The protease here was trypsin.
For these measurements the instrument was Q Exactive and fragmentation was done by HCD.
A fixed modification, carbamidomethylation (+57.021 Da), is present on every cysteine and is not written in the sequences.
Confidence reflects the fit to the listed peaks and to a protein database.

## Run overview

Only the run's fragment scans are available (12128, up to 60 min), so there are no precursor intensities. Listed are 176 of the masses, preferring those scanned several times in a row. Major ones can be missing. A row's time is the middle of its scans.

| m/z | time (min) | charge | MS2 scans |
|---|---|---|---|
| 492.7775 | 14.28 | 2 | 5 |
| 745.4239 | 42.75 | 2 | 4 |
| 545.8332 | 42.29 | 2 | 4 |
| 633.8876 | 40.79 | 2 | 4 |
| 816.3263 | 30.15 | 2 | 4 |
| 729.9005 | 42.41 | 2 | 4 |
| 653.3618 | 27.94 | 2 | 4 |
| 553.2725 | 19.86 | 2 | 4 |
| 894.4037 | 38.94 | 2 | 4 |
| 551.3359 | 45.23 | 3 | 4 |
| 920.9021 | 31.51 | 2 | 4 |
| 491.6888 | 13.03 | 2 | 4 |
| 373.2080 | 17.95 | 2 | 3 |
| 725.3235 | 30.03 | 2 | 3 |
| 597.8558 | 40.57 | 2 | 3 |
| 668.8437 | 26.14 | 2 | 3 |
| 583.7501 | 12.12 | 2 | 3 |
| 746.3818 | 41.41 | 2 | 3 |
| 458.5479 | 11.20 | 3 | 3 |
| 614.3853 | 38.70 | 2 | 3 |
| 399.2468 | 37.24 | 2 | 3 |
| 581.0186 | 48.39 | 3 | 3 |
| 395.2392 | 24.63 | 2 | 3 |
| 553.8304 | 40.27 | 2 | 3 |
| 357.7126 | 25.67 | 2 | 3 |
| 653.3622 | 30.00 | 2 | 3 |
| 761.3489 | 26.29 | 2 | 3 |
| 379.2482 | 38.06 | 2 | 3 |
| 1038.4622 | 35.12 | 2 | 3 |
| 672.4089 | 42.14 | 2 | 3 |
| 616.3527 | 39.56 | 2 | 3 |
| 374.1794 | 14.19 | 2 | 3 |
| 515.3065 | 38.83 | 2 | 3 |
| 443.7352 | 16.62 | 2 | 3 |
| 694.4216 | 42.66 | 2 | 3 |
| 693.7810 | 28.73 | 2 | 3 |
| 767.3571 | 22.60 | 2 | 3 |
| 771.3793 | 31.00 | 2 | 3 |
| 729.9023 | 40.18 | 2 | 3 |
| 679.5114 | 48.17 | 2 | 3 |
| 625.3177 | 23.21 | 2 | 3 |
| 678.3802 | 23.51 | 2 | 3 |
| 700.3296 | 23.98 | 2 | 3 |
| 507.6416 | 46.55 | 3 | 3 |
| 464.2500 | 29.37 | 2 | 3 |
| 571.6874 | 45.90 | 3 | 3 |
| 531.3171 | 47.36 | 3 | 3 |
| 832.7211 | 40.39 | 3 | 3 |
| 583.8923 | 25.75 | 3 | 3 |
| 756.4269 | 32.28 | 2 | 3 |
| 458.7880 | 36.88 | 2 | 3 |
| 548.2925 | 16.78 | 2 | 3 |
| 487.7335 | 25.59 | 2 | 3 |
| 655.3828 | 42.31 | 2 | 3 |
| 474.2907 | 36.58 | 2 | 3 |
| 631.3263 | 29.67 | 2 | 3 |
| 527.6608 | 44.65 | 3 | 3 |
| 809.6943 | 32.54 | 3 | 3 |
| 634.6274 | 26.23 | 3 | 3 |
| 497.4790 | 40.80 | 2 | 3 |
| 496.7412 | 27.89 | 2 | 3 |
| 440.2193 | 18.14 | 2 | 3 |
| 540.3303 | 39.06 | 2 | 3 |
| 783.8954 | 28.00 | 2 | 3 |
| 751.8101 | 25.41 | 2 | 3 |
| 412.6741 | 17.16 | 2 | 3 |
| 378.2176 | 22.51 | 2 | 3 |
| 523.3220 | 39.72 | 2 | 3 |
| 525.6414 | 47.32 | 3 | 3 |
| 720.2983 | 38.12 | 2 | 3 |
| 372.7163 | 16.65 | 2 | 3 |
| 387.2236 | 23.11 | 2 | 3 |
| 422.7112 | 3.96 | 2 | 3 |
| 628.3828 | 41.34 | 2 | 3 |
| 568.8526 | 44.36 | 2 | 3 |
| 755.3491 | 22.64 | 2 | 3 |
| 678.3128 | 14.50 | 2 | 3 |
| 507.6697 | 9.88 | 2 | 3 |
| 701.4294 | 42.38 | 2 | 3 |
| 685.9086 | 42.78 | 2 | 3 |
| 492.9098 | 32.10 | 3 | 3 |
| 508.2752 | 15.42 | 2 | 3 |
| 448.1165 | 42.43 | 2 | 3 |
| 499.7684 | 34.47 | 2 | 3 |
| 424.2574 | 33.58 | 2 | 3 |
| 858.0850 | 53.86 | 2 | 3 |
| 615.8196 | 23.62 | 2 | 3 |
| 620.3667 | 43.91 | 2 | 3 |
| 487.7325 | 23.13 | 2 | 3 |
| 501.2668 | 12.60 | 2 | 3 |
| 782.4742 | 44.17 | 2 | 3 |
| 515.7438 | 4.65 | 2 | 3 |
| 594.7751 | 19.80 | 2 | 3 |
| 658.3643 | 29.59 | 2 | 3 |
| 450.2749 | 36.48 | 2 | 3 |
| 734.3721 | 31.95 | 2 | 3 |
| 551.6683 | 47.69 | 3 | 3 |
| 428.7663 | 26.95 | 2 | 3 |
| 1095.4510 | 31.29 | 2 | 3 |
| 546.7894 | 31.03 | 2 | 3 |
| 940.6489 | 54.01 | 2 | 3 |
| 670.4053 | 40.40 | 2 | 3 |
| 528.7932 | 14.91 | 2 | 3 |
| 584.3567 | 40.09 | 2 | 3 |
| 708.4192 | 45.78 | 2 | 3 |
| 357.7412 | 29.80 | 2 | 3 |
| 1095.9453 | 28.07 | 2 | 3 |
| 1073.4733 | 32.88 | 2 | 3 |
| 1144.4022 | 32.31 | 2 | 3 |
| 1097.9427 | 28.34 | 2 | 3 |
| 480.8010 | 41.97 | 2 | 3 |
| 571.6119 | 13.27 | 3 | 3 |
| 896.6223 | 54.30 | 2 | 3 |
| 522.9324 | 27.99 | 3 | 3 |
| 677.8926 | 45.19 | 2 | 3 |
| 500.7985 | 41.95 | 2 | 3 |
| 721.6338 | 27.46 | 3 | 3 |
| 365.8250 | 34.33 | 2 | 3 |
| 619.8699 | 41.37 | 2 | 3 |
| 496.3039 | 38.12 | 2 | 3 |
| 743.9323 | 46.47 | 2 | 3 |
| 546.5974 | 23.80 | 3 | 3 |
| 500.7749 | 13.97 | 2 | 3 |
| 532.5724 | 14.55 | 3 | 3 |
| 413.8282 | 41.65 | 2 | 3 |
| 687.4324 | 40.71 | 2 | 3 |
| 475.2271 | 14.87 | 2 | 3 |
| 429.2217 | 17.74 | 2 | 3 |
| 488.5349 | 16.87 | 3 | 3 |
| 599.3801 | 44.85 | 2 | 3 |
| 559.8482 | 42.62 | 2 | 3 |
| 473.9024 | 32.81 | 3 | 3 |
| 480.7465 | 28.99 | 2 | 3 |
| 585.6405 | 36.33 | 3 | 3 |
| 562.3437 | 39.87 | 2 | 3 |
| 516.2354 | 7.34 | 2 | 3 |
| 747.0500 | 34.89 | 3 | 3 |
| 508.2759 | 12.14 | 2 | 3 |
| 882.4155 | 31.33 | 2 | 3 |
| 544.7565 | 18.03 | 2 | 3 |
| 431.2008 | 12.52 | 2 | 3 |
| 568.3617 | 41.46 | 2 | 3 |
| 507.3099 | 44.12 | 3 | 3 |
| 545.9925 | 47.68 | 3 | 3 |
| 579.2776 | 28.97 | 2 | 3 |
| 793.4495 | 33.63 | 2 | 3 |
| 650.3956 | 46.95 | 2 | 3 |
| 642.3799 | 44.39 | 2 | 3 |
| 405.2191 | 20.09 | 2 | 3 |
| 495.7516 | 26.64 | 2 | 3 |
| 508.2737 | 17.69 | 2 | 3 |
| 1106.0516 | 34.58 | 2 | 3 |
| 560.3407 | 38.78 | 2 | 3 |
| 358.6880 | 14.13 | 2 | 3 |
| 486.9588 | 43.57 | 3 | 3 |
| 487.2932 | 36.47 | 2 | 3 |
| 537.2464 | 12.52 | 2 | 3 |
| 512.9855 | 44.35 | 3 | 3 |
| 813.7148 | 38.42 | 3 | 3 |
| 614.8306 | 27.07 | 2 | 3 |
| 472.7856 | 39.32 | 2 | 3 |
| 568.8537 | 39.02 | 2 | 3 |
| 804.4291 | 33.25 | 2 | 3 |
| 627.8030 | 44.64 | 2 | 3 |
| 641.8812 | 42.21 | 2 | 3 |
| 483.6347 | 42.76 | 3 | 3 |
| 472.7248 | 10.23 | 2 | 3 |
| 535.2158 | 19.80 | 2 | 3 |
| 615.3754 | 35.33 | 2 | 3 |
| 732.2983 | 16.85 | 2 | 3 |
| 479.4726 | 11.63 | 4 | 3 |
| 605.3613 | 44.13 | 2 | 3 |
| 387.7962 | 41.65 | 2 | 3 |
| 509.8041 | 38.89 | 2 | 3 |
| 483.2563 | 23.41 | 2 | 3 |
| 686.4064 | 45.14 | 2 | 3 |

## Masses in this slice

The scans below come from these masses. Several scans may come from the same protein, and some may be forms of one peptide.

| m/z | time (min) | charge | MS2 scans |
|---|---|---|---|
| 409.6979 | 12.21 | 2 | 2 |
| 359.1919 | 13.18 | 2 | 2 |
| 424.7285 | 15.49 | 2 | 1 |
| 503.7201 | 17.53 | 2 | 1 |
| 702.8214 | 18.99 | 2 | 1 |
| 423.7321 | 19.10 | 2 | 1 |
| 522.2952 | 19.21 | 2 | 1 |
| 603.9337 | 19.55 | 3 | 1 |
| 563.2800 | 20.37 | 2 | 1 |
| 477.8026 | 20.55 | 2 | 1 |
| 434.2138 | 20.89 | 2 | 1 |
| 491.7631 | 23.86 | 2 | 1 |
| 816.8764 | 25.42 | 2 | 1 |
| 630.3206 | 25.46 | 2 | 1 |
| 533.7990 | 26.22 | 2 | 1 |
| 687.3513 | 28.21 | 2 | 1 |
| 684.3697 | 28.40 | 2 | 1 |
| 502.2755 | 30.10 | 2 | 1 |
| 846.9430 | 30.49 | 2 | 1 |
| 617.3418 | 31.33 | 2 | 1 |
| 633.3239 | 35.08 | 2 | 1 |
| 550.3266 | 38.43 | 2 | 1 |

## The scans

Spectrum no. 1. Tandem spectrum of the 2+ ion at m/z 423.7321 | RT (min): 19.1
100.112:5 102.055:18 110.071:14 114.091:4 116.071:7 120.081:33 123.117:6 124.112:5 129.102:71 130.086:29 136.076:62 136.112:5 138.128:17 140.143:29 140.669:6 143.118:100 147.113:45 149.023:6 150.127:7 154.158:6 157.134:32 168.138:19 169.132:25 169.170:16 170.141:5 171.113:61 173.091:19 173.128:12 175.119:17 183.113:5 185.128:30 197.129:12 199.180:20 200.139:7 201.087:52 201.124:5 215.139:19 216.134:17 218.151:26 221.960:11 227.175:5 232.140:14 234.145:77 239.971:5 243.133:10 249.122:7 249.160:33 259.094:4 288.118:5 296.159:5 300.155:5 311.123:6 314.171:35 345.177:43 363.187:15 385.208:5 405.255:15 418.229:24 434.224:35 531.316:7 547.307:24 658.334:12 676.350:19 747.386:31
Top hit: VAELAESK [99%]
Annotated peaks:
100.112 5 unknown
102.055 18 E immonium
110.071 14 unknown
114.091 4 unknown
116.071 7 unknown
120.081 33 unknown
123.117 6 unknown
124.112 5 unknown
129.102 71 y1-H2O
130.086 29 y1-NH3
136.076 62 unknown
136.112 5 unknown
138.128 17 unknown
140.143 29 unknown
140.669 6 unknown
143.118 100 a2
147.113 45 y1
149.023 6 unknown
150.127 7 unknown
154.158 6 unknown
157.134 32 unknown
168.138 19 unknown
169.132 25 unknown
169.170 16 unknown
170.141 5 unknown
171.113 61 b2
173.091 19 unknown
173.128 12 unknown
175.119 17 unknown
183.113 5 unknown
185.128 30 unknown
197.129 12 unknown
199.180 20 unknown
200.139 7 unknown
201.087 52 unknown
201.124 5 unknown
215.139 19 unknown
216.134 17 y2-H2O
218.151 26 unknown
221.960 11 unknown
227.175 5 unknown
232.140 14 unknown
234.145 77 y2
239.971 5 unknown
243.133 10 unknown
249.122 7 unknown
249.160 33 unknown
259.094 4 unknown
288.118 5 internal AES
296.159 5 internal AEL-H2O
300.155 5 b3
311.123 6 unknown
314.171 35 internal AEL
345.177 43 y3-H2O
363.187 15 y3
385.208 5 internal AELA
405.255 15 unknown
418.229 24 unknown
434.224 35 y4
531.316 7 unknown
547.307 24 y5
658.334 12 y6-H2O
676.350 19 y6
747.386 31 y7

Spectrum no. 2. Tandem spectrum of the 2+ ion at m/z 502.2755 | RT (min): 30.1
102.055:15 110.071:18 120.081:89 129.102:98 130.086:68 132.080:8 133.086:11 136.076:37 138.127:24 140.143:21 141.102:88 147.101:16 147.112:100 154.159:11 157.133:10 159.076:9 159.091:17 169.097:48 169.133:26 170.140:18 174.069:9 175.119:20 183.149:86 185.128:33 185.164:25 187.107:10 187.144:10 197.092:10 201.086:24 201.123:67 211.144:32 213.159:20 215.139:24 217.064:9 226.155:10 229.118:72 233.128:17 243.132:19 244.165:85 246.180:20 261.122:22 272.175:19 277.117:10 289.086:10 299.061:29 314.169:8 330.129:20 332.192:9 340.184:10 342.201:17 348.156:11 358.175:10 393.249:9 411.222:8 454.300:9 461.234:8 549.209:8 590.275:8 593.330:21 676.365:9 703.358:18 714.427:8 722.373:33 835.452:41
Top hit: APLEAEFVK [99%]
Annotated peaks:
102.055 15 E immonium
110.071 18 unknown
120.081 89 F immonium
129.102 98 y1-H2O
130.086 68 y1-NH3
132.080 8 unknown
133.086 11 unknown
136.076 37 unknown
138.127 24 unknown
140.143 21 unknown
141.102 88 a2
147.101 16 unknown
147.112 100 y1
154.159 11 unknown
157.133 10 unknown
159.076 9 unknown
159.091 17 unknown
169.097 48 b2
169.133 26 unknown
170.140 18 unknown
174.069 9 unknown
175.119 20 unknown
183.149 86 unknown
185.128 33 unknown
185.164 25 unknown
187.107 10 unknown
187.144 10 unknown
197.092 10 unknown
201.086 24 unknown
201.123 67 unknown
211.144 32 unknown
213.159 20 unknown
215.139 24 unknown
217.064 9 unknown
226.155 10 unknown
229.118 72 unknown
233.128 17 unknown
243.132 19 unknown
244.165 85 unknown
246.180 20 y2
261.122 22 unknown
272.175 19 unknown
277.117 10 unknown
289.086 10 unknown
299.061 29 unknown
314.169 8 internal LEA
330.129 20 internal EAE
332.192 9 unknown
340.184 10 internal PLE
342.201 17 unknown
348.156 11 internal AEF
358.175 10 unknown
393.249 9 y3
411.222 8 b4
454.300 9 unknown
461.234 8 unknown
549.209 8 unknown
590.275 8 unknown
593.330 21 y5
676.365 9 unknown
703.358 18 unknown
714.427 8 unknown
722.373 33 y6
835.452 41 y7

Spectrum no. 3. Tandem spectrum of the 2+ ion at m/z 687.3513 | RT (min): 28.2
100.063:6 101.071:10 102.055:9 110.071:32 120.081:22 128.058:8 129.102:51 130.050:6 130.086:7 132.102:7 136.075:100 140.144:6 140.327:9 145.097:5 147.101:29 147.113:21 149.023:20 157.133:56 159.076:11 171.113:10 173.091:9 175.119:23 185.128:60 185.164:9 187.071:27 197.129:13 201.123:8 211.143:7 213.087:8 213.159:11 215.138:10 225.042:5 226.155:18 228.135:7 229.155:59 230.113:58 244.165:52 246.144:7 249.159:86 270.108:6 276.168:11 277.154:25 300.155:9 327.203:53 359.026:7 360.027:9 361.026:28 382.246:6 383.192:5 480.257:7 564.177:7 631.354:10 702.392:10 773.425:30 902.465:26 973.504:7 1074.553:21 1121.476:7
Top hit: DALTAEAAQQVTR [99%]
Annotated peaks:
100.063 6 unknown
101.071 10 Q immonium
102.055 9 E immonium
110.071 32 unknown
120.081 22 unknown
128.058 8 unknown
129.102 51 unknown
130.050 6 unknown
130.086 7 unknown
132.102 7 unknown
136.075 100 unknown
140.144 6 unknown
140.327 9 unknown
145.097 5 unknown
147.101 29 unknown
147.113 21 unknown
149.023 20 unknown
157.133 56 unknown
159.076 11 a2
171.113 10 unknown
173.091 9 unknown
175.119 23 y1
185.128 60 unknown
185.164 9 unknown
187.071 27 b2
197.129 13 unknown
201.123 8 unknown
211.143 7 unknown
213.087 8 unknown
213.159 11 unknown
215.138 10 unknown
225.042 5 unknown
226.155 18 unknown
228.135 7 unknown
229.155 59 unknown
230.113 58 unknown
244.165 52 unknown
246.144 7 unknown
249.159 86 unknown
270.108 6 unknown
276.168 11 y2
277.154 25 unknown
300.155 9 b3
327.203 53 unknown
359.026 7 unknown
360.027 9 unknown
361.026 28 unknown
382.246 6 unknown
383.192 5 b4-H2O
480.257 7 unknown
564.177 7 unknown
631.354 10 y5
702.392 10 y6
773.425 30 y7
902.465 26 y8
973.504 7 y9
1074.553 21 y10
1121.476 7 unknown

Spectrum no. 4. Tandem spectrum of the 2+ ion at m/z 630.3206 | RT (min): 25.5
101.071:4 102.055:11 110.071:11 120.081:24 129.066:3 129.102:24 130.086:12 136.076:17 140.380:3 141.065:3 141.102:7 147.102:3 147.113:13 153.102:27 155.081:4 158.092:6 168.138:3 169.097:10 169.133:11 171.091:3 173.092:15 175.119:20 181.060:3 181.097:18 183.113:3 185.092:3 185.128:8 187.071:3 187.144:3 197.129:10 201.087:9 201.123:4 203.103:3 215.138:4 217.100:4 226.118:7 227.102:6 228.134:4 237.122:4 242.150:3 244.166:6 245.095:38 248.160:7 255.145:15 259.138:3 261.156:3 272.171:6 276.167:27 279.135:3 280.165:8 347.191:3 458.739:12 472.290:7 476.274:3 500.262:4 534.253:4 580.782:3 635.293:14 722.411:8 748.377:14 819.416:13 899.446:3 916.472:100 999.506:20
Top hit: VPM[Oxidation]PALTEETR [99%]
Annotated peaks:
101.071 4 unknown
102.055 11 E immonium
110.071 11 unknown
120.081 24 unknown
129.066 3 unknown
129.102 24 unknown
130.086 12 unknown
136.076 17 unknown
140.380 3 unknown
141.065 3 unknown
141.102 7 unknown
147.102 3 unknown
147.113 13 unknown
153.102 27 unknown
155.081 4 unknown
158.092 6 y1-NH3
168.138 3 unknown
169.097 10 unknown
169.133 11 a2
171.091 3 unknown
173.092 15 unknown
175.119 20 y1
181.060 3 unknown
181.097 18 unknown
183.113 3 unknown
185.092 3 unknown
185.128 8 unknown
187.071 3 unknown
187.144 3 unknown
197.129 10 b2
201.087 9 unknown
201.123 4 unknown
203.103 3 unknown
215.138 4 unknown
217.100 4 unknown
226.118 7 unknown
227.102 6 unknown
228.134 4 unknown
237.122 4 unknown
242.150 3 unknown
244.166 6 unknown
245.095 38 unknown
248.160 7 unknown
255.145 15 unknown
259.138 3 y2-NH3
261.156 3 unknown
272.171 6 unknown
276.167 27 y2
279.135 3 unknown
280.165 8 b3-CH4SO
347.191 3 unknown
458.739 12 y8²⁺
472.290 7 unknown
476.274 3 unknown
500.262 4 unknown
534.253 4 y4
580.782 3 y10²⁺
635.293 14 y5
722.411 8 unknown
748.377 14 y6
819.416 13 y7
899.446 3 y8-NH3
916.472 100 y8
999.506 20 y9-CH4SO

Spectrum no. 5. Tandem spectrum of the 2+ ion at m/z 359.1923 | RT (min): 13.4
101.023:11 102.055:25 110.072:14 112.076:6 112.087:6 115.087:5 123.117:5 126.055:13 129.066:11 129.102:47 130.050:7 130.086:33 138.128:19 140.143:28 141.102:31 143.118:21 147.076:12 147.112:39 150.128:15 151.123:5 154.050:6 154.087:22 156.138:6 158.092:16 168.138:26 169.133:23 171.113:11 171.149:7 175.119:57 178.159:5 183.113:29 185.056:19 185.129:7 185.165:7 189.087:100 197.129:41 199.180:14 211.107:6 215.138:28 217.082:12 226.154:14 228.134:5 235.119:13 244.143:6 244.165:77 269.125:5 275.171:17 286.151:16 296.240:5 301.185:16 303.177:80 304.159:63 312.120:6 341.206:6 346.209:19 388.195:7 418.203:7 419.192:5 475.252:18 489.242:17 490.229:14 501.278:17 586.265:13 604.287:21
Top hit: LEEAGAK [80%]; else LAEEAGK [5%]
Annotated peaks under the best match:
101.023 11 unknown
102.055 25 E immonium
110.072 14 unknown
112.076 6 unknown
112.087 6 unknown
115.087 5 unknown
123.117 5 unknown
126.055 13 unknown
129.066 11 unknown
129.102 47 y1-H2O
130.050 7 unknown
130.086 33 y1-NH3
138.128 19 unknown
140.143 28 unknown
141.102 31 unknown
143.118 21 unknown
147.076 12 unknown
147.112 39 y1
150.128 15 unknown
151.123 5 unknown
154.050 6 unknown
154.087 22 unknown
156.138 6 unknown
158.092 16 unknown
168.138 26 unknown
169.133 23 unknown
171.113 11 unknown
171.149 7 unknown
175.119 57 unknown
178.159 5 unknown
183.113 29 unknown
185.056 19 unknown
185.129 7 unknown
185.165 7 unknown
189.087 100 unknown
197.129 41 unknown
199.180 14 unknown
211.107 6 unknown
215.138 28 a2
217.082 12 unknown
226.154 14 unknown
228.134 5 unknown
235.119 13 unknown
244.143 6 unknown
244.165 77 unknown
269.125 5 unknown
275.171 17 y3
286.151 16 unknown
296.240 5 unknown
301.185 16 unknown
303.177 80 unknown
304.159 63 unknown
312.120 6 unknown
341.206 6 unknown
346.209 19 y4
388.195 7 unknown
418.203 7 unknown
419.192 5 unknown
475.252 18 y5
489.242 17 unknown
490.229 14 unknown
501.278 17 unknown
586.265 13 unknown
604.287 21 y6

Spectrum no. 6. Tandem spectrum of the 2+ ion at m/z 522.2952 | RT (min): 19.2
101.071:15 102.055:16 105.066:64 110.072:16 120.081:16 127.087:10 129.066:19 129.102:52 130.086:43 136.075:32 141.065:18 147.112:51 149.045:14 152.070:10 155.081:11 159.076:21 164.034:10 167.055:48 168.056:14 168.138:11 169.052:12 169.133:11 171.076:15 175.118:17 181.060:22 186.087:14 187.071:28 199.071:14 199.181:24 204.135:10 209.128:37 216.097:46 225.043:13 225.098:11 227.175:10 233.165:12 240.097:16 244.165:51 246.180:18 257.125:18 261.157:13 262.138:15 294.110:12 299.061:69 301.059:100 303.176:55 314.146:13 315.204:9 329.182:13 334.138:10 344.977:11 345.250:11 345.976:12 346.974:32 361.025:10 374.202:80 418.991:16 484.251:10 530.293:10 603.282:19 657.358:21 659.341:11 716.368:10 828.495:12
Top hit: SQAGQQVVVK [65%]
Annotated peaks:
101.071 15 Q immonium
102.055 16 unknown
105.066 64 unknown
110.072 16 unknown
120.081 16 unknown
127.087 10 unknown
129.066 19 unknown
129.102 52 y1-H2O
130.086 43 y1-NH3
136.075 32 unknown
141.065 18 unknown
147.112 51 y1
149.045 14 unknown
152.070 10 unknown
155.081 11 unknown
159.076 21 unknown
164.034 10 unknown
167.055 48 unknown
168.056 14 unknown
168.138 11 unknown
169.052 12 unknown
169.133 11 unknown
171.076 15 unknown
175.118 17 unknown
181.060 22 unknown
186.087 14 unknown
187.071 28 unknown
199.071 14 b2-NH3
199.181 24 unknown
204.135 10 unknown
209.128 37 unknown
216.097 46 b2
225.043 13 unknown
225.098 11 unknown
227.175 10 unknown
233.165 12 unknown
240.097 16 unknown
244.165 51 unknown
246.180 18 y2
257.125 18 unknown
261.157 13 unknown
262.138 15 unknown
294.110 12 unknown
299.061 69 unknown
301.059 100 unknown
303.176 55 unknown
314.146 13 unknown
315.204 9 unknown
329.182 13 unknown
334.138 10 unknown
344.977 11 unknown
345.250 11 y3
345.976 12 unknown
346.974 32 unknown
361.025 10 unknown
374.202 80 unknown
418.991 16 unknown
484.251 10 unknown
530.293 10 unknown
603.282 19 unknown
657.358 21 unknown
659.341 11 unknown
716.368 10 unknown
828.495 12 y8

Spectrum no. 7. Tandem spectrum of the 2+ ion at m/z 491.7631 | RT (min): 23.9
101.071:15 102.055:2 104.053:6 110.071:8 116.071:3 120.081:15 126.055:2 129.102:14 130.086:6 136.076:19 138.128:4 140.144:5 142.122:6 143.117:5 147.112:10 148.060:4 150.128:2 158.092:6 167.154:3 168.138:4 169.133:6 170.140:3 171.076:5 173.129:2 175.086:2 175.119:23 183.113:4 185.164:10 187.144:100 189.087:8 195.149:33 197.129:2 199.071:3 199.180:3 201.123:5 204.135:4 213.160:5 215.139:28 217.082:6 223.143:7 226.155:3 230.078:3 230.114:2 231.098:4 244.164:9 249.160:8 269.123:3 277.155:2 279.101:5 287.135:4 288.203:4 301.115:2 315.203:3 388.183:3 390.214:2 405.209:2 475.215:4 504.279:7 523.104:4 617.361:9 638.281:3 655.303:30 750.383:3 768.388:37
Top hit: TIIYSTER [95%]
Annotated peaks:
101.071 15 unknown
102.055 2 E immonium
104.053 6 unknown
110.071 8 unknown
116.071 3 unknown
120.081 15 unknown
126.055 2 unknown
129.102 14 unknown
130.086 6 unknown
136.076 19 Y immonium
138.128 4 unknown
140.144 5 unknown
142.122 6 unknown
143.117 5 unknown
147.112 10 unknown
148.060 4 unknown
150.128 2 unknown
158.092 6 y1-NH3
167.154 3 unknown
168.138 4 unknown
169.133 6 unknown
170.140 3 unknown
171.076 5 internal ST-H2O
173.129 2 unknown
175.086 2 unknown
175.119 23 y1
183.113 4 unknown
185.164 10 unknown
187.144 100 a2
189.087 8 internal ST
195.149 33 unknown
197.129 2 b2-H2O
199.071 3 unknown
199.180 3 unknown
201.123 5 unknown
204.135 4 unknown
213.160 5 unknown
215.139 28 b2
217.082 6 unknown
223.143 7 unknown
226.155 3 unknown
230.078 3 unknown
230.114 2 unknown
231.098 4 internal TE
244.164 9 unknown
249.160 8 internal IY-CO
269.123 3 unknown
277.155 2 internal IY
279.101 5 unknown
287.135 4 y2-NH3
288.203 4 unknown
301.115 2 unknown
315.203 3 unknown
388.183 3 y3-NH3
390.214 2 unknown
405.209 2 y3
475.215 4 y4-NH3
504.279 7 unknown
523.104 4 unknown
617.361 9 unknown
638.281 3 y5-NH3
655.303 30 y5
750.383 3 y6-H2O
768.388 37 y6

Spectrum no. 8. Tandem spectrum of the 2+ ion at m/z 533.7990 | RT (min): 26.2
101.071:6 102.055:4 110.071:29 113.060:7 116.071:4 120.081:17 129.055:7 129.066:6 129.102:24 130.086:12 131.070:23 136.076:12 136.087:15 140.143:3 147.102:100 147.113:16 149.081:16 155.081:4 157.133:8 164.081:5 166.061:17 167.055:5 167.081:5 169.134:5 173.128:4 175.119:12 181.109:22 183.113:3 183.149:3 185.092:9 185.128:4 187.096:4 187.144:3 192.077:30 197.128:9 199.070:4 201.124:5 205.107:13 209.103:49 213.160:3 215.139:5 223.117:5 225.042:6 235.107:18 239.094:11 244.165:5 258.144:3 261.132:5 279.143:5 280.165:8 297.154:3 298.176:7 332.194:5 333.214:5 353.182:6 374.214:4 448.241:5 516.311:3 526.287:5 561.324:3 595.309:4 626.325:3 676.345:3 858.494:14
Top hit: AHPSILDSVK [99%]
Annotated peaks:
101.071 6 unknown
102.055 4 unknown
110.071 29 H immonium
113.060 7 unknown
116.071 4 unknown
120.081 17 unknown
129.055 7 unknown
129.066 6 unknown
129.102 24 y1-H2O
130.086 12 y1-NH3
131.070 23 unknown
136.076 12 unknown
136.087 15 unknown
140.143 3 unknown
147.102 100 unknown
147.113 16 y1
149.081 16 unknown
155.081 4 unknown
157.133 8 unknown
164.081 5 unknown
166.061 17 unknown
167.055 5 unknown
167.081 5 unknown
169.134 5 unknown
173.128 4 unknown
175.119 12 unknown
181.109 22 a2
183.113 3 unknown
183.149 3 unknown
185.092 9 unknown
185.128 4 unknown
187.096 4 unknown
187.144 3 unknown
192.077 30 unknown
197.128 9 unknown
199.070 4 unknown
201.124 5 unknown
205.107 13 unknown
209.103 49 b2
213.160 3 unknown
215.139 5 unknown
223.117 5 unknown
225.042 6 unknown
235.107 18 unknown
239.094 11 unknown
244.165 5 unknown
258.144 3 unknown
261.132 5 unknown
279.143 5 unknown
280.165 8 internal PSI-H2O
297.154 3 unknown
298.176 7 internal PSI
332.194 5 unknown
333.214 5 y3
353.182 6 unknown
374.214 4 unknown
448.241 5 y4
516.311 3 unknown
526.287 5 internal PSILD
561.324 3 y5
595.309 4 unknown
626.325 3 unknown
676.345 3 unknown
858.494 14 y8

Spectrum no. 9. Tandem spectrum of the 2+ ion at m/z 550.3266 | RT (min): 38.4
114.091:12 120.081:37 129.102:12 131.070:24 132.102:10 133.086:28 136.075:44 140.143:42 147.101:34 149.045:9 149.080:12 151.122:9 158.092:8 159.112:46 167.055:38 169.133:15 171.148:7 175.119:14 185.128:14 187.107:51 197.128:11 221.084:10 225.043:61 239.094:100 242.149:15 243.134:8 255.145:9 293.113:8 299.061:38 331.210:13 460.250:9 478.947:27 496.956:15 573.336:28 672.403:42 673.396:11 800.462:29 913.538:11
Top hit: SVLQVLEGVR [99%]
Annotated peaks:
114.091 12 unknown
120.081 37 unknown
129.102 12 unknown
131.070 24 unknown
132.102 10 unknown
133.086 28 unknown
136.075 44 unknown
140.143 42 unknown
147.101 34 unknown
149.045 9 unknown
149.080 12 unknown
151.122 9 unknown
158.092 8 y1-NH3
159.112 46 a2
167.055 38 unknown
169.133 15 unknown
171.148 7 unknown
175.119 14 y1
185.128 14 unknown
187.107 51 b2
197.128 11 unknown
221.084 10 unknown
225.043 61 unknown
239.094 100 unknown
242.149 15 unknown
243.134 8 unknown
255.145 9 unknown
293.113 8 unknown
299.061 38 unknown
331.210 13 y3
460.250 9 y4
478.947 27 unknown
496.956 15 unknown
573.336 28 y5
672.403 42 y6
673.396 11 unknown
800.462 29 y7
913.538 11 y8

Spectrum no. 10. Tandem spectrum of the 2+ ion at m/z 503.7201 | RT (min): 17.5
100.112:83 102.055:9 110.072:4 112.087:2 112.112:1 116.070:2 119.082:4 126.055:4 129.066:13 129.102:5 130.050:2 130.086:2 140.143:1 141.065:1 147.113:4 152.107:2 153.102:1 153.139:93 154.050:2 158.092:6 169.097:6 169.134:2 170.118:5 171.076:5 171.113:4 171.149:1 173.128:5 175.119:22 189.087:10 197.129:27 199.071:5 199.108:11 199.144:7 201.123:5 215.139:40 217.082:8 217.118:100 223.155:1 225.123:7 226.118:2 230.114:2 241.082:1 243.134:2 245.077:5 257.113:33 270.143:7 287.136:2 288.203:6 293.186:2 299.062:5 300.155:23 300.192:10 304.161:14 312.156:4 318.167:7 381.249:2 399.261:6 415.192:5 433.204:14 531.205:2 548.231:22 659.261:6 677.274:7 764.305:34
Top hit: EISEDEER [99%]
Annotated peaks:
100.112 83 unknown
102.055 9 a1
110.072 4 unknown
112.087 2 R-NH3 immonium
112.112 1 unknown
116.070 2 unknown
119.082 4 unknown
126.055 4 unknown
129.066 13 unknown
129.102 5 unknown
130.050 2 unknown
130.086 2 unknown
140.143 1 unknown
141.065 1 unknown
147.113 4 unknown
152.107 2 unknown
153.102 1 unknown
153.139 93 unknown
154.050 2 unknown
158.092 6 y1-NH3
169.097 6 unknown
169.134 2 unknown
170.118 5 unknown
171.076 5 unknown
171.113 4 unknown
171.149 1 unknown
173.128 5 unknown
175.119 22 y1
189.087 10 unknown
197.129 27 unknown
199.071 5 unknown
199.108 11 unknown
199.144 7 unknown
201.123 5 unknown
215.139 40 a2
217.082 8 unknown
217.118 100 unknown
223.155 1 unknown
225.123 7 b2-H2O
226.118 2 unknown
230.114 2 unknown
241.082 1 unknown
243.134 2 b2
245.077 5 unknown
257.113 33 unknown
270.143 7 unknown
287.136 2 y2-NH3
288.203 6 unknown
293.186 2 unknown
299.062 5 unknown
300.155 23 unknown
300.192 10 unknown
304.161 14 y2
312.156 4 b3-H2O
318.167 7 unknown
381.249 2 unknown
399.261 6 unknown
415.192 5 y3-H2O
433.204 14 y3
531.205 2 y4-NH3
548.231 22 y4
659.261 6 y5-H2O
677.274 7 y5
764.305 34 y6

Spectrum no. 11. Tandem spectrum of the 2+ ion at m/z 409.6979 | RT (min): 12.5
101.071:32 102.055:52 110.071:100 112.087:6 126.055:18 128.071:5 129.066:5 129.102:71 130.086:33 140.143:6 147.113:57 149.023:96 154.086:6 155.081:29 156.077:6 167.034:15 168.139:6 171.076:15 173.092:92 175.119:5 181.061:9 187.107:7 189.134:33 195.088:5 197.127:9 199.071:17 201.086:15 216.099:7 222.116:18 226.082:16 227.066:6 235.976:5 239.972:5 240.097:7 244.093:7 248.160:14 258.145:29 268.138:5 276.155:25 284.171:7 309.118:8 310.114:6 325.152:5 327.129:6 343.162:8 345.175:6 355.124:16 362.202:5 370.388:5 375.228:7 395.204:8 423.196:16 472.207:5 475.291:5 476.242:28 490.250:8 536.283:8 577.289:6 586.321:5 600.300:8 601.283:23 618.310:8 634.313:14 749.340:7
Top hit: AEQDVEK [99%]
Annotated peaks:
101.071 32 Q immonium
102.055 52 E immonium
110.071 100 unknown
112.087 6 unknown
126.055 18 unknown
128.071 5 unknown
129.066 5 unknown
129.102 71 y1-H2O
130.086 33 y1-NH3
140.143 6 unknown
147.113 57 y1
149.023 96 unknown
154.086 6 unknown
155.081 29 unknown
156.077 6 unknown
167.034 15 unknown
168.139 6 unknown
171.076 15 unknown
173.092 92 a2
175.119 5 unknown
181.061 9 unknown
187.107 7 unknown
189.134 33 unknown
195.088 5 unknown
197.127 9 unknown
199.071 17 unknown
201.086 15 b2
216.099 7 unknown
222.116 18 unknown
226.082 16 unknown
227.066 6 unknown
235.976 5 unknown
239.972 5 unknown
240.097 7 unknown
244.093 7 unknown
248.160 14 unknown
258.145 29 y2-H2O
268.138 5 unknown
276.155 25 y2
284.171 7 unknown
309.118 8 unknown
310.114 6 unknown
325.152 5 unknown
327.129 6 unknown
343.162 8 internal QDV
345.175 6 unknown
355.124 16 unknown
362.202 5 unknown
370.388 5 unknown
375.228 7 y3
395.204 8 unknown
423.196 16 unknown
472.207 5 internal EQDV
475.291 5 unknown
476.242 28 unknown
490.250 8 y4
536.283 8 unknown
577.289 6 unknown
586.321 5 unknown
600.300 8 y5-H2O
601.283 23 y5-NH3
618.310 8 y5
634.313 14 unknown
749.340 7 unknown

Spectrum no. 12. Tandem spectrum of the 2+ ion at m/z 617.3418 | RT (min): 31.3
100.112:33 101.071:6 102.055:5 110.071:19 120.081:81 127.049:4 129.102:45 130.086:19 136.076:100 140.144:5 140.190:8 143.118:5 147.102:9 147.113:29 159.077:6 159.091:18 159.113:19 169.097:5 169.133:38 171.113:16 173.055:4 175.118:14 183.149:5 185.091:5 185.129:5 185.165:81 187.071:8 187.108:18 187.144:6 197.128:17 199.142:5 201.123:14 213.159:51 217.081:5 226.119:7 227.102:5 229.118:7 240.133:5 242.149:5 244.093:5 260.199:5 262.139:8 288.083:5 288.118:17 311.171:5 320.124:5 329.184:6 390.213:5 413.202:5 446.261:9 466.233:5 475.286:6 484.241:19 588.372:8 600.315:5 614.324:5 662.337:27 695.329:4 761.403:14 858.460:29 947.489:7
Top hit: VLYPVSEAIDK [99%]
Annotated peaks:
100.112 33 unknown
101.071 6 unknown
102.055 5 E immonium
110.071 19 unknown
120.081 81 unknown
127.049 4 unknown
129.102 45 y1-H2O
130.086 19 y1-NH3
136.076 100 Y immonium
140.144 5 unknown
140.190 8 unknown
143.118 5 unknown
147.102 9 unknown
147.113 29 y1
159.077 6 unknown
159.091 18 unknown
159.113 19 unknown
169.097 5 unknown
169.133 38 unknown
171.113 16 unknown
173.055 4 unknown
175.118 14 unknown
183.149 5 unknown
185.091 5 unknown
185.129 5 unknown
185.165 81 a2
187.071 8 unknown
187.108 18 unknown
187.144 6 unknown
197.128 17 unknown
199.142 5 unknown
201.123 14 unknown
213.159 51 b2
217.081 5 unknown
226.119 7 unknown
227.102 5 unknown
229.118 7 unknown
240.133 5 unknown
242.149 5 unknown
244.093 5 unknown
260.199 5 unknown
262.139 8 y2
288.083 5 unknown
288.118 17 internal SEA
311.171 5 unknown
320.124 5 unknown
329.184 6 unknown
390.213 5 unknown
413.202 5 internal PVSE
446.261 9 y4
466.233 5 unknown
475.286 6 unknown
484.241 19 internal PVSEA
588.372 8 unknown
600.315 5 unknown
614.324 5 unknown
662.337 27 y6
695.329 4 unknown
761.403 14 y7
858.460 29 y8
947.489 7 unknown

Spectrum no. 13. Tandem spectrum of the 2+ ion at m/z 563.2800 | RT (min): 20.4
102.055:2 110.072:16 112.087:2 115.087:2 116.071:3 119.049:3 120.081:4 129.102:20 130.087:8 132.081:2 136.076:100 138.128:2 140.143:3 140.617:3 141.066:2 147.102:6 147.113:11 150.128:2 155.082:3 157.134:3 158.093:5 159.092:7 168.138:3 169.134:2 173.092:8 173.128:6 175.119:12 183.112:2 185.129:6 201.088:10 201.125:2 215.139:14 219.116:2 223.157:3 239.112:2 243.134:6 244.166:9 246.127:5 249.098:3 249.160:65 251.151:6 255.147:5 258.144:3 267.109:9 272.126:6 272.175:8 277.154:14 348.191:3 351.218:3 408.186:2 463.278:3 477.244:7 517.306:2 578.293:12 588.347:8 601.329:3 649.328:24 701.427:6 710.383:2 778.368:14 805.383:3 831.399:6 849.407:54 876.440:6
Top hit: YIAEATSTGGR [99%]
Annotated peaks:
102.055 2 E immonium
110.072 16 unknown
112.087 2 R-NH3 immonium
115.087 2 unknown
116.071 3 unknown
119.049 3 unknown
120.081 4 unknown
129.102 20 unknown
130.087 8 unknown
132.081 2 unknown
136.076 100 Y immonium
138.128 2 unknown
140.143 3 unknown
140.617 3 unknown
141.066 2 unknown
147.102 6 unknown
147.113 11 unknown
150.128 2 unknown
155.082 3 internal AT-H2O
157.134 3 internal IA-CO
158.093 5 y1-NH3
159.092 7 unknown
168.138 3 unknown
169.134 2 unknown
173.092 8 internal AT
173.128 6 unknown
175.119 12 y1
183.112 2 unknown
185.129 6 internal IA
201.088 10 internal AE
201.125 2 unknown
215.139 14 unknown
219.116 2 unknown
223.157 3 unknown
239.112 2 unknown
243.134 6 unknown
244.166 9 unknown
246.127 5 unknown
249.098 3 unknown
249.160 65 a2
251.151 6 unknown
255.147 5 unknown
258.144 3 unknown
267.109 9 unknown
272.126 6 internal AEA
272.175 8 unknown
277.154 14 b2
348.191 3 b3
351.218 3 unknown
408.186 2 unknown
463.278 3 unknown
477.244 7 unknown
517.306 2 unknown
578.293 12 y6
588.347 8 unknown
601.329 3 unknown
649.328 24 b6
701.427 6 unknown
710.383 2 unknown
778.368 14 y8
805.383 3 unknown
831.399 6 y9-H2O
849.407 54 y9
876.440 6 unknown

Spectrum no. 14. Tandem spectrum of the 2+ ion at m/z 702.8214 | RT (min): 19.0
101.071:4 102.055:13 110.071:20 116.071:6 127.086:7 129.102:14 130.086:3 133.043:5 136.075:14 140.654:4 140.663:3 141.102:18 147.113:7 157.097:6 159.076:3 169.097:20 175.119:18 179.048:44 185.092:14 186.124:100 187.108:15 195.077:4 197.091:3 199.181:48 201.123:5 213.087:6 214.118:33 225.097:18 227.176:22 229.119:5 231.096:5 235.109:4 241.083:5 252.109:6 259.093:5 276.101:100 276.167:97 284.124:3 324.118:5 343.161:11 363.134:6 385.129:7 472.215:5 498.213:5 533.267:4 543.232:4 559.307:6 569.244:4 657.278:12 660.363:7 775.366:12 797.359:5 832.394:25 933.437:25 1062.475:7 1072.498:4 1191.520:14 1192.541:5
Top hit: NVEETGAGNAADTR [99%]
Annotated peaks:
101.071 4 unknown
102.055 13 E immonium
110.071 20 unknown
116.071 6 unknown
127.086 7 unknown
129.102 14 unknown
130.086 3 unknown
133.043 5 unknown
136.075 14 unknown
140.654 4 unknown
140.663 3 unknown
141.102 18 unknown
147.113 7 unknown
157.097 6 unknown
159.076 3 unknown
169.097 20 unknown
175.119 18 y1
179.048 44 unknown
185.092 14 unknown
186.124 100 a2
187.108 15 unknown
195.077 4 unknown
197.091 3 b2-NH3
199.181 48 unknown
201.123 5 unknown
213.087 6 unknown
214.118 33 b2
225.097 18 unknown
227.176 22 unknown
229.119 5 unknown
231.096 5 unknown
235.109 4 unknown
241.083 5 unknown
252.109 6 unknown
259.093 5 unknown
276.101 100 unknown
276.167 97 y2
284.124 3 unknown
324.118 5 unknown
343.161 11 b3
363.134 6 unknown
385.129 7 unknown
472.215 5 unknown
498.213 5 unknown
533.267 4 y5
543.232 4 unknown
559.307 6 unknown
569.244 4 unknown
657.278 12 unknown
660.363 7 unknown
775.366 12 y8
797.359 5 unknown
832.394 25 y9
933.437 25 y10
1062.475 7 y11
1072.498 4 unknown
1191.520 14 y12
1192.541 5 unknown

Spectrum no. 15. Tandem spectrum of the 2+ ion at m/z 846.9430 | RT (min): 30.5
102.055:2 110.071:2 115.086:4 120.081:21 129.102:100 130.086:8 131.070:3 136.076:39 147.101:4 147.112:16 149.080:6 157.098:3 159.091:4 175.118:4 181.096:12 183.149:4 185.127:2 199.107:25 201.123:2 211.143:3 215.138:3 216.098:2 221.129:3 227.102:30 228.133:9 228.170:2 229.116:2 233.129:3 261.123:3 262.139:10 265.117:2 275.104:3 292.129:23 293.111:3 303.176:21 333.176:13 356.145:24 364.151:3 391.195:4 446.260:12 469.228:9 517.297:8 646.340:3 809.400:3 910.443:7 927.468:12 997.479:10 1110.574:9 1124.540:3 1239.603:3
Top hit: VKPEELSTYEALADK [90%]
Annotated peaks:
102.055 2 E immonium
110.071 2 unknown
115.086 4 unknown
120.081 21 unknown
129.102 100 y1-H2O
130.086 8 y1-NH3
131.070 3 unknown
136.076 39 Y immonium
147.101 4 unknown
147.112 16 y1
149.080 6 unknown
157.098 3 unknown
159.091 4 unknown
175.118 4 unknown
181.096 12 unknown
183.149 4 unknown
185.127 2 unknown
199.107 25 unknown
201.123 2 unknown
211.143 3 b2-NH3
215.138 3 unknown
216.098 2 unknown
221.129 3 unknown
227.102 30 unknown
228.133 9 unknown
228.170 2 b2
229.116 2 unknown
233.129 3 unknown
261.123 3 unknown
262.139 10 y2
265.117 2 unknown
275.104 3 unknown
292.129 23 unknown
293.111 3 unknown
303.176 21 unknown
333.176 13 y3
356.145 24 internal PEE
364.151 3 internal YEA
391.195 4 unknown
446.260 12 y4
469.228 9 internal PEEL
517.297 8 y5
646.340 3 y6
809.400 3 y7
910.443 7 y8
927.468 12 unknown
997.479 10 y9
1110.574 9 y10
1124.540 3 unknown
1239.603 3 y11

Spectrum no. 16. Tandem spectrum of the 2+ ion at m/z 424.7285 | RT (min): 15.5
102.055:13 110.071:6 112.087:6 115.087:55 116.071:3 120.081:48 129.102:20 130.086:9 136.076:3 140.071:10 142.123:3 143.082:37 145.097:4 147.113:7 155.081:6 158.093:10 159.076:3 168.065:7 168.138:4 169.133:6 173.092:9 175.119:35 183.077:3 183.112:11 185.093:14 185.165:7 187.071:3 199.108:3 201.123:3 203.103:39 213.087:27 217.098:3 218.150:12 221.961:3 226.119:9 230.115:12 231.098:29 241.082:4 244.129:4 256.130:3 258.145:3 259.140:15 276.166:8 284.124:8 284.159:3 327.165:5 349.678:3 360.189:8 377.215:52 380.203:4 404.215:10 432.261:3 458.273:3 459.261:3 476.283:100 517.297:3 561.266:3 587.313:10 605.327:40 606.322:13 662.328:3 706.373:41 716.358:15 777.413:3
Top hit: AATEVTTR [99%]
Annotated peaks:
102.055 13 E immonium
110.071 6 unknown
112.087 6 R-NH3 immonium
115.087 55 a2
116.071 3 unknown
120.081 48 unknown
129.102 20 unknown
130.086 9 unknown
136.076 3 unknown
140.071 10 unknown
142.123 3 unknown
143.082 37 b2
145.097 4 internal AT-CO
147.113 7 unknown
155.081 6 internal AT-H2O
158.093 10 y1-NH3
159.076 3 unknown
168.065 7 unknown
168.138 4 unknown
169.133 6 unknown
173.092 9 internal AT
175.119 35 y1
183.077 3 unknown
183.112 11 internal VT-H2O
185.093 14 internal TT-H2O
185.165 7 unknown
187.071 3 unknown
199.108 3 unknown
201.123 3 internal VT
203.103 39 internal TT
213.087 27 internal TE-H2O
217.098 3 unknown
218.150 12 unknown
221.961 3 unknown
226.119 9 b3-H2O
230.115 12 unknown
231.098 29 internal TE
241.082 4 unknown
244.129 4 b3
256.130 3 unknown
258.145 3 unknown
259.140 15 y2-NH3
276.166 8 y2
284.124 8 unknown
284.159 3 unknown
327.165 5 unknown
349.678 3 unknown
360.189 8 y3-NH3
377.215 52 y3
380.203 4 y7-H2O²⁺
404.215 10 unknown
432.261 3 unknown
458.273 3 y4-H2O
459.261 3 y4-NH3
476.283 100 y4
517.297 3 unknown
561.266 3 unknown
587.313 10 y5-H2O
605.327 40 y5
606.322 13 unknown
662.328 3 unknown
706.373 41 y6
716.358 15 unknown
777.413 3 y7

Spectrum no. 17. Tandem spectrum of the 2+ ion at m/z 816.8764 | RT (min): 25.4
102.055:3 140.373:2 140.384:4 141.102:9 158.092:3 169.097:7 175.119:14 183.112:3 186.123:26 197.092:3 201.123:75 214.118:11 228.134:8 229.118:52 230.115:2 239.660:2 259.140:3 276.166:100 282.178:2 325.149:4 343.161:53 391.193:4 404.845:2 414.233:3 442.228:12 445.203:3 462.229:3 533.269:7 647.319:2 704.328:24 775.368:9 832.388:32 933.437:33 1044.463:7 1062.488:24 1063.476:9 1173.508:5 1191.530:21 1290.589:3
Against scan 14, the neutral mass is about 228.11 Da heavier. Recurring here: scan 14's y1, y2, y5, y8, y9, y10, y11 and y12. Shifted by that mass: that scan's b2 to 442.23 (b4 here).
Top hit: DLNVEETGAGNAADTR [99%]
Annotated peaks:
102.055 3 E immonium
140.373 2 unknown
140.384 4 unknown
141.102 9 unknown
158.092 3 y1-NH3
169.097 7 unknown
175.119 14 y1
183.112 3 unknown
186.123 26 internal NV-CO
197.092 3 unknown
201.123 75 a2
214.118 11 internal NV
228.134 8 internal LN
229.118 52 b2
230.115 2 internal TGA
239.660 2 unknown
259.140 3 y2-NH3
276.166 100 y2
282.178 2 unknown
325.149 4 b3-H2O
343.161 53 b3
391.193 4 y3
404.845 2 unknown
414.233 3 a4
442.228 12 b4
445.203 3 y4-NH3
462.229 3 y4
533.269 7 y5
647.319 2 unknown
704.328 24 y7
775.368 9 y8
832.388 32 y9
933.437 33 y10
1044.463 7 y11-H2O
1062.488 24 y11
1063.476 9 unknown
1173.508 5 y12-H2O
1191.530 21 y12
1290.589 3 y13

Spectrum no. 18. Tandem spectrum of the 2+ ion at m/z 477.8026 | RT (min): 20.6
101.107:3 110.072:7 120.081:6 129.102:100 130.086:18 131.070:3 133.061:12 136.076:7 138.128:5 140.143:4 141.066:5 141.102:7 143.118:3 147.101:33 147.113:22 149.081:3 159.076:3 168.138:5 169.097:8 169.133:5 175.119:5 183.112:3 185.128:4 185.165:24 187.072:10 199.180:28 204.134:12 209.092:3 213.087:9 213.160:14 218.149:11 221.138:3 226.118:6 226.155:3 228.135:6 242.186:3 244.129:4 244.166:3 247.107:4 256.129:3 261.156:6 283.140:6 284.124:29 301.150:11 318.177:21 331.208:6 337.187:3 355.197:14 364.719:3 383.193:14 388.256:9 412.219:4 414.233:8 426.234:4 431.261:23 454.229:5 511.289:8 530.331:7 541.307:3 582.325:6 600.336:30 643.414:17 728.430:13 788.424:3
Top hit: IIKPDAVAK [99%]
Annotated peaks:
101.107 3 K immonium
110.072 7 unknown
120.081 6 unknown
129.102 100 y1-H2O
130.086 18 y1-NH3
131.070 3 unknown
133.061 12 unknown
136.076 7 unknown
138.128 5 unknown
140.143 4 unknown
141.066 5 unknown
141.102 7 unknown
143.118 3 unknown
147.101 33 unknown
147.113 22 y1
149.081 3 unknown
159.076 3 unknown
168.138 5 unknown
169.097 8 unknown
169.133 5 unknown
175.119 5 unknown
183.112 3 unknown
185.128 4 unknown
185.165 24 unknown
187.072 10 unknown
199.180 28 a2
204.134 12 unknown
209.092 3 unknown
213.087 9 unknown
213.160 14 unknown
218.149 11 y2
221.138 3 unknown
226.118 6 unknown
226.155 3 unknown
228.135 6 unknown
242.186 3 unknown
244.129 4 unknown
244.166 3 unknown
247.107 4 unknown
256.129 3 unknown
261.156 6 unknown
283.140 6 unknown
284.124 29 internal PDA
301.150 11 unknown
318.177 21 unknown
331.208 6 unknown
337.187 3 unknown
355.197 14 unknown
364.719 3 y7²⁺
383.193 14 internal PDAV
388.256 9 y4
412.219 4 internal KPDA
414.233 8 unknown
426.234 4 unknown
431.261 23 unknown
454.229 5 internal PDAVA
511.289 8 unknown
530.331 7 unknown
541.307 3 unknown
582.325 6 y6-H2O
600.336 30 y6
643.414 17 unknown
728.430 13 y7
788.424 3 unknown

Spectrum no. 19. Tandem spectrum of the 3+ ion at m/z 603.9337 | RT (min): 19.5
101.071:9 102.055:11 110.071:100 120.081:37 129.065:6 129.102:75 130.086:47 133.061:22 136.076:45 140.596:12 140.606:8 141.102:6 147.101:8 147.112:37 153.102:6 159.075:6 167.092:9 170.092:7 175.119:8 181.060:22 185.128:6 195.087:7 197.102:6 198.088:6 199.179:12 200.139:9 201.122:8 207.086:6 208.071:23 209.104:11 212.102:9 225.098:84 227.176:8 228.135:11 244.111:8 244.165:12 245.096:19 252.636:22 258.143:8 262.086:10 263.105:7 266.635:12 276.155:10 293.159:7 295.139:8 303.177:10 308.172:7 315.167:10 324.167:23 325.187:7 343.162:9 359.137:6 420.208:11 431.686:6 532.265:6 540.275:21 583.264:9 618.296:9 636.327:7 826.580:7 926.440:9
Top hit: SHVAHM[Oxidation]TQGDFYGSEK [90%]
Annotated peaks:
101.071 9 Q immonium
102.055 11 E immonium
110.071 100 H immonium
120.081 37 F immonium
129.065 6 unknown
129.102 75 y1-H2O
130.086 47 y1-NH3
133.061 22 unknown
136.076 45 Y immonium
140.596 12 unknown
140.606 8 unknown
141.102 6 unknown
147.101 8 unknown
147.112 37 y1
153.102 6 unknown
159.075 6 unknown
167.092 9 unknown
170.092 7 unknown
175.119 8 unknown
181.060 22 unknown
185.128 6 unknown
195.087 7 unknown
197.102 6 a2
198.088 6 unknown
199.179 12 unknown
200.139 9 unknown
201.122 8 unknown
207.086 6 b2-H2O
208.071 23 unknown
209.104 11 internal AH
212.102 9 unknown
225.098 84 b2
227.176 8 unknown
228.135 11 unknown
244.111 8 unknown
244.165 12 unknown
245.096 19 unknown
252.636 22 unknown
258.143 8 y2-H2O
262.086 10 unknown
263.105 7 internal DF
266.635 12 b5²⁺
276.155 10 y2
293.159 7 unknown
295.139 8 unknown
303.177 10 unknown
308.172 7 internal HVA
315.167 10 unknown
324.167 23 b3
325.187 7 unknown
343.162 9 unknown
359.137 6 unknown
420.208 11 y4
431.686 6 unknown
532.265 6 b5
540.275 21 unknown
583.264 9 unknown
618.296 9 unknown
636.327 7 unknown
826.580 7 unknown
926.440 9 unknown

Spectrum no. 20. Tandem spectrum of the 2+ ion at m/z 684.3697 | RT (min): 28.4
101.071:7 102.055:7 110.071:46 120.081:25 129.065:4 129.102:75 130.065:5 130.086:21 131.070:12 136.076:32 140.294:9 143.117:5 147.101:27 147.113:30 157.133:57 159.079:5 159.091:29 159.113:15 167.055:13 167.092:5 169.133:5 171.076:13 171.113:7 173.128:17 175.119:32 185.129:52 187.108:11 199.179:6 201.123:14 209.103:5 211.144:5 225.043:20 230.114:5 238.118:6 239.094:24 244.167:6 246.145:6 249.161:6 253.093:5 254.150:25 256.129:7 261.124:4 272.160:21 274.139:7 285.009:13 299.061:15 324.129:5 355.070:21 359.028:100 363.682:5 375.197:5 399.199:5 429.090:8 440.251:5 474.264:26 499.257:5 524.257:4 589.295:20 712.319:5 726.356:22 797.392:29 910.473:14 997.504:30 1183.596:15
Top hit: ALSVSLAHDVAER [99%]
Annotated peaks:
101.071 7 unknown
102.055 7 E immonium
110.071 46 H immonium
120.081 25 unknown
129.065 4 unknown
129.102 75 unknown
130.065 5 unknown
130.086 21 unknown
131.070 12 unknown
136.076 32 unknown
140.294 9 unknown
143.117 5 unknown
147.101 27 unknown
147.113 30 unknown
157.133 57 a2
159.079 5 unknown
159.091 29 unknown
159.113 15 unknown
167.055 13 unknown
167.092 5 unknown
169.133 5 unknown
171.076 13 unknown
171.113 7 unknown
173.128 17 unknown
175.119 32 y1
185.129 52 b2
187.108 11 unknown
199.179 6 unknown
201.123 14 unknown
209.103 5 unknown
211.144 5 unknown
225.043 20 unknown
230.114 5 unknown
238.118 6 unknown
239.094 24 unknown
244.167 6 a3
246.145 6 unknown
249.161 6 unknown
253.093 5 unknown
254.150 25 b3-H2O
256.129 7 internal SVS-H2O
261.124 4 unknown
272.160 21 b3
274.139 7 internal SVS
285.009 13 unknown
299.061 15 unknown
324.129 5 internal AHD
355.070 21 unknown
359.028 100 unknown
363.682 5 y6²⁺
375.197 5 y3
399.199 5 y7²⁺
429.090 8 unknown
440.251 5 b5-H2O
474.264 26 y4
499.257 5 y9²⁺
524.257 4 unknown
589.295 20 y5
712.319 5 unknown
726.356 22 y6
797.392 29 y7
910.473 14 y8
997.504 30 y9
1183.596 15 y11

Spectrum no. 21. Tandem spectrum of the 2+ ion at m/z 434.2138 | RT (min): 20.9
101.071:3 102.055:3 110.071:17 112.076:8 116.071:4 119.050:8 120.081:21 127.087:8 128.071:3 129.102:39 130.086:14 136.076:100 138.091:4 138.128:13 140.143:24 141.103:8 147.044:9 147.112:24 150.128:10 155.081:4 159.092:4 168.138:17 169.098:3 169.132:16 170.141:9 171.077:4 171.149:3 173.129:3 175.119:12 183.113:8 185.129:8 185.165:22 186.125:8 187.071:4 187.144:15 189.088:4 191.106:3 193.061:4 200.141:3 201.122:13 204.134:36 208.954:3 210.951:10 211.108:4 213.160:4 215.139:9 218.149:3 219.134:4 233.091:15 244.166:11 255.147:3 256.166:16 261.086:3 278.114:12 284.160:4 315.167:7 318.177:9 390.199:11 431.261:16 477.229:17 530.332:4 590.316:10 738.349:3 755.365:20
Top hit: YNLSGEGK [99%]
Annotated peaks:
101.071 3 unknown
102.055 3 E immonium
110.071 17 unknown
112.076 8 unknown
116.071 4 unknown
119.050 8 unknown
120.081 21 unknown
127.087 8 unknown
128.071 3 unknown
129.102 39 y1-H2O
130.086 14 y1-NH3
136.076 100 Y immonium
138.091 4 unknown
138.128 13 unknown
140.143 24 unknown
141.103 8 unknown
147.044 9 unknown
147.112 24 y1
150.128 10 unknown
155.081 4 unknown
159.092 4 unknown
168.138 17 unknown
169.098 3 unknown
169.132 16 unknown
170.141 9 unknown
171.077 4 unknown
171.149 3 unknown
173.129 3 unknown
175.119 12 unknown
183.113 8 unknown
185.129 8 unknown
185.165 22 unknown
186.125 8 y2-H2O
187.071 4 unknown
187.144 15 unknown
189.088 4 unknown
191.106 3 unknown
193.061 4 unknown
200.141 3 unknown
201.122 13 unknown
204.134 36 y2
208.954 3 unknown
210.951 10 unknown
211.108 4 unknown
213.160 4 unknown
215.139 9 unknown
218.149 3 unknown
219.134 4 unknown
233.091 15 unknown
244.166 11 unknown
255.147 3 unknown
256.166 16 unknown
261.086 3 b2-NH3
278.114 12 b2
284.160 4 unknown
315.167 7 y3-H2O
318.177 9 unknown
390.199 11 y4
431.261 16 unknown
477.229 17 y5
530.332 4 unknown
590.316 10 y6
738.349 3 unknown
755.365 20 unknown

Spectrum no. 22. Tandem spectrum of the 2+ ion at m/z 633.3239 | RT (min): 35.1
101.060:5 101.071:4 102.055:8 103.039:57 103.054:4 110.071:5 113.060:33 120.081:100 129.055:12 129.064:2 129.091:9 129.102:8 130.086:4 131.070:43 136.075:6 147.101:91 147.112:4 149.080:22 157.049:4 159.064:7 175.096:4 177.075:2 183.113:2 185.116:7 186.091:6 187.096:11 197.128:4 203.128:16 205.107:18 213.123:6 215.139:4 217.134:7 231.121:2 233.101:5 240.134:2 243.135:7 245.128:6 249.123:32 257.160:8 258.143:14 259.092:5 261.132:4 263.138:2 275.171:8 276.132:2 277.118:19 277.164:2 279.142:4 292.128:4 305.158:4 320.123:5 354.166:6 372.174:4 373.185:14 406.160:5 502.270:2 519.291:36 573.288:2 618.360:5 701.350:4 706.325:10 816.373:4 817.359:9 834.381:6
Top hit: FEELEVPFQK [99%]
Annotated peaks:
101.060 5 unknown
101.071 4 Q immonium
102.055 8 E immonium
103.039 57 unknown
103.054 4 unknown
110.071 5 unknown
113.060 33 unknown
120.081 100 F immonium
129.055 12 unknown
129.064 2 unknown
129.091 9 unknown
129.102 8 y1-H2O
130.086 4 y1-NH3
131.070 43 unknown
136.075 6 unknown
147.101 91 unknown
147.112 4 y1
149.080 22 unknown
157.049 4 unknown
159.064 7 unknown
175.096 4 unknown
177.075 2 unknown
183.113 2 unknown
185.116 7 unknown
186.091 6 unknown
187.096 11 unknown
197.128 4 unknown
203.128 16 unknown
205.107 18 unknown
213.123 6 unknown
215.139 4 unknown
217.134 7 unknown
231.121 2 unknown
233.101 5 unknown
240.134 2 unknown
243.135 7 unknown
245.128 6 unknown
249.123 32 a2
257.160 8 y2-H2O
258.143 14 y2-NH3
259.092 5 unknown
261.132 4 unknown
263.138 2 unknown
275.171 8 y2
276.132 2 unknown
277.118 19 b2
277.164 2 unknown
279.142 4 unknown
292.128 4 unknown
305.158 4 unknown
320.123 5 unknown
354.166 6 internal EEL-H2O
372.174 4 internal EEL
373.185 14 internal PFQ
406.160 5 b3
502.270 2 y4-NH3
519.291 36 y4
573.288 2 unknown
618.360 5 y5
701.350 4 unknown
706.325 10 unknown
816.373 4 unknown
817.359 9 unknown
834.381 6 unknown

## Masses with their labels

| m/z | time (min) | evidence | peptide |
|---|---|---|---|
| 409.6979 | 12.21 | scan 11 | AEQDVEK |
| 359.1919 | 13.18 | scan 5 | LEEAGAK (uncertain) |
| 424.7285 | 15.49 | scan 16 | AATEVTTR |
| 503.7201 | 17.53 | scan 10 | EISEDEER |
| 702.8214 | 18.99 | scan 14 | NVEETGAGNAADTR |
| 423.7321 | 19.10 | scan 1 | VAELAESK |
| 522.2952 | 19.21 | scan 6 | SQAGQQVVVK (uncertain) |
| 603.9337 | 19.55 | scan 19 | SHVAHM[Oxidation]TQGDFYGSEK |
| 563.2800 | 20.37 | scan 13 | YIAEATSTGGR |
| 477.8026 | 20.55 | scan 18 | IIKPDAVAK |
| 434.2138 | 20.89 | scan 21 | YNLSGEGK |
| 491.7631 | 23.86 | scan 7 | TIIYSTER |
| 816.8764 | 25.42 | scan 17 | DLNVEETGAGNAADTR |
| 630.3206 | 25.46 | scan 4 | VPM[Oxidation]PALTEETR |
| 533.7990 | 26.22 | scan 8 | AHPSILDSVK |
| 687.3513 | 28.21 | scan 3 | DALTAEAAQQVTR |
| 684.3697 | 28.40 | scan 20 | ALSVSLAHDVAER |
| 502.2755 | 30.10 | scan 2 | APLEAEFVK |
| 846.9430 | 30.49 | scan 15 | VKPEELSTYEALADK |
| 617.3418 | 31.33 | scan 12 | VLYPVSEAIDK |
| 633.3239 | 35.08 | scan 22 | FEELEVPFQK |
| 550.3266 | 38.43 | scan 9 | SVLQVLEGVR |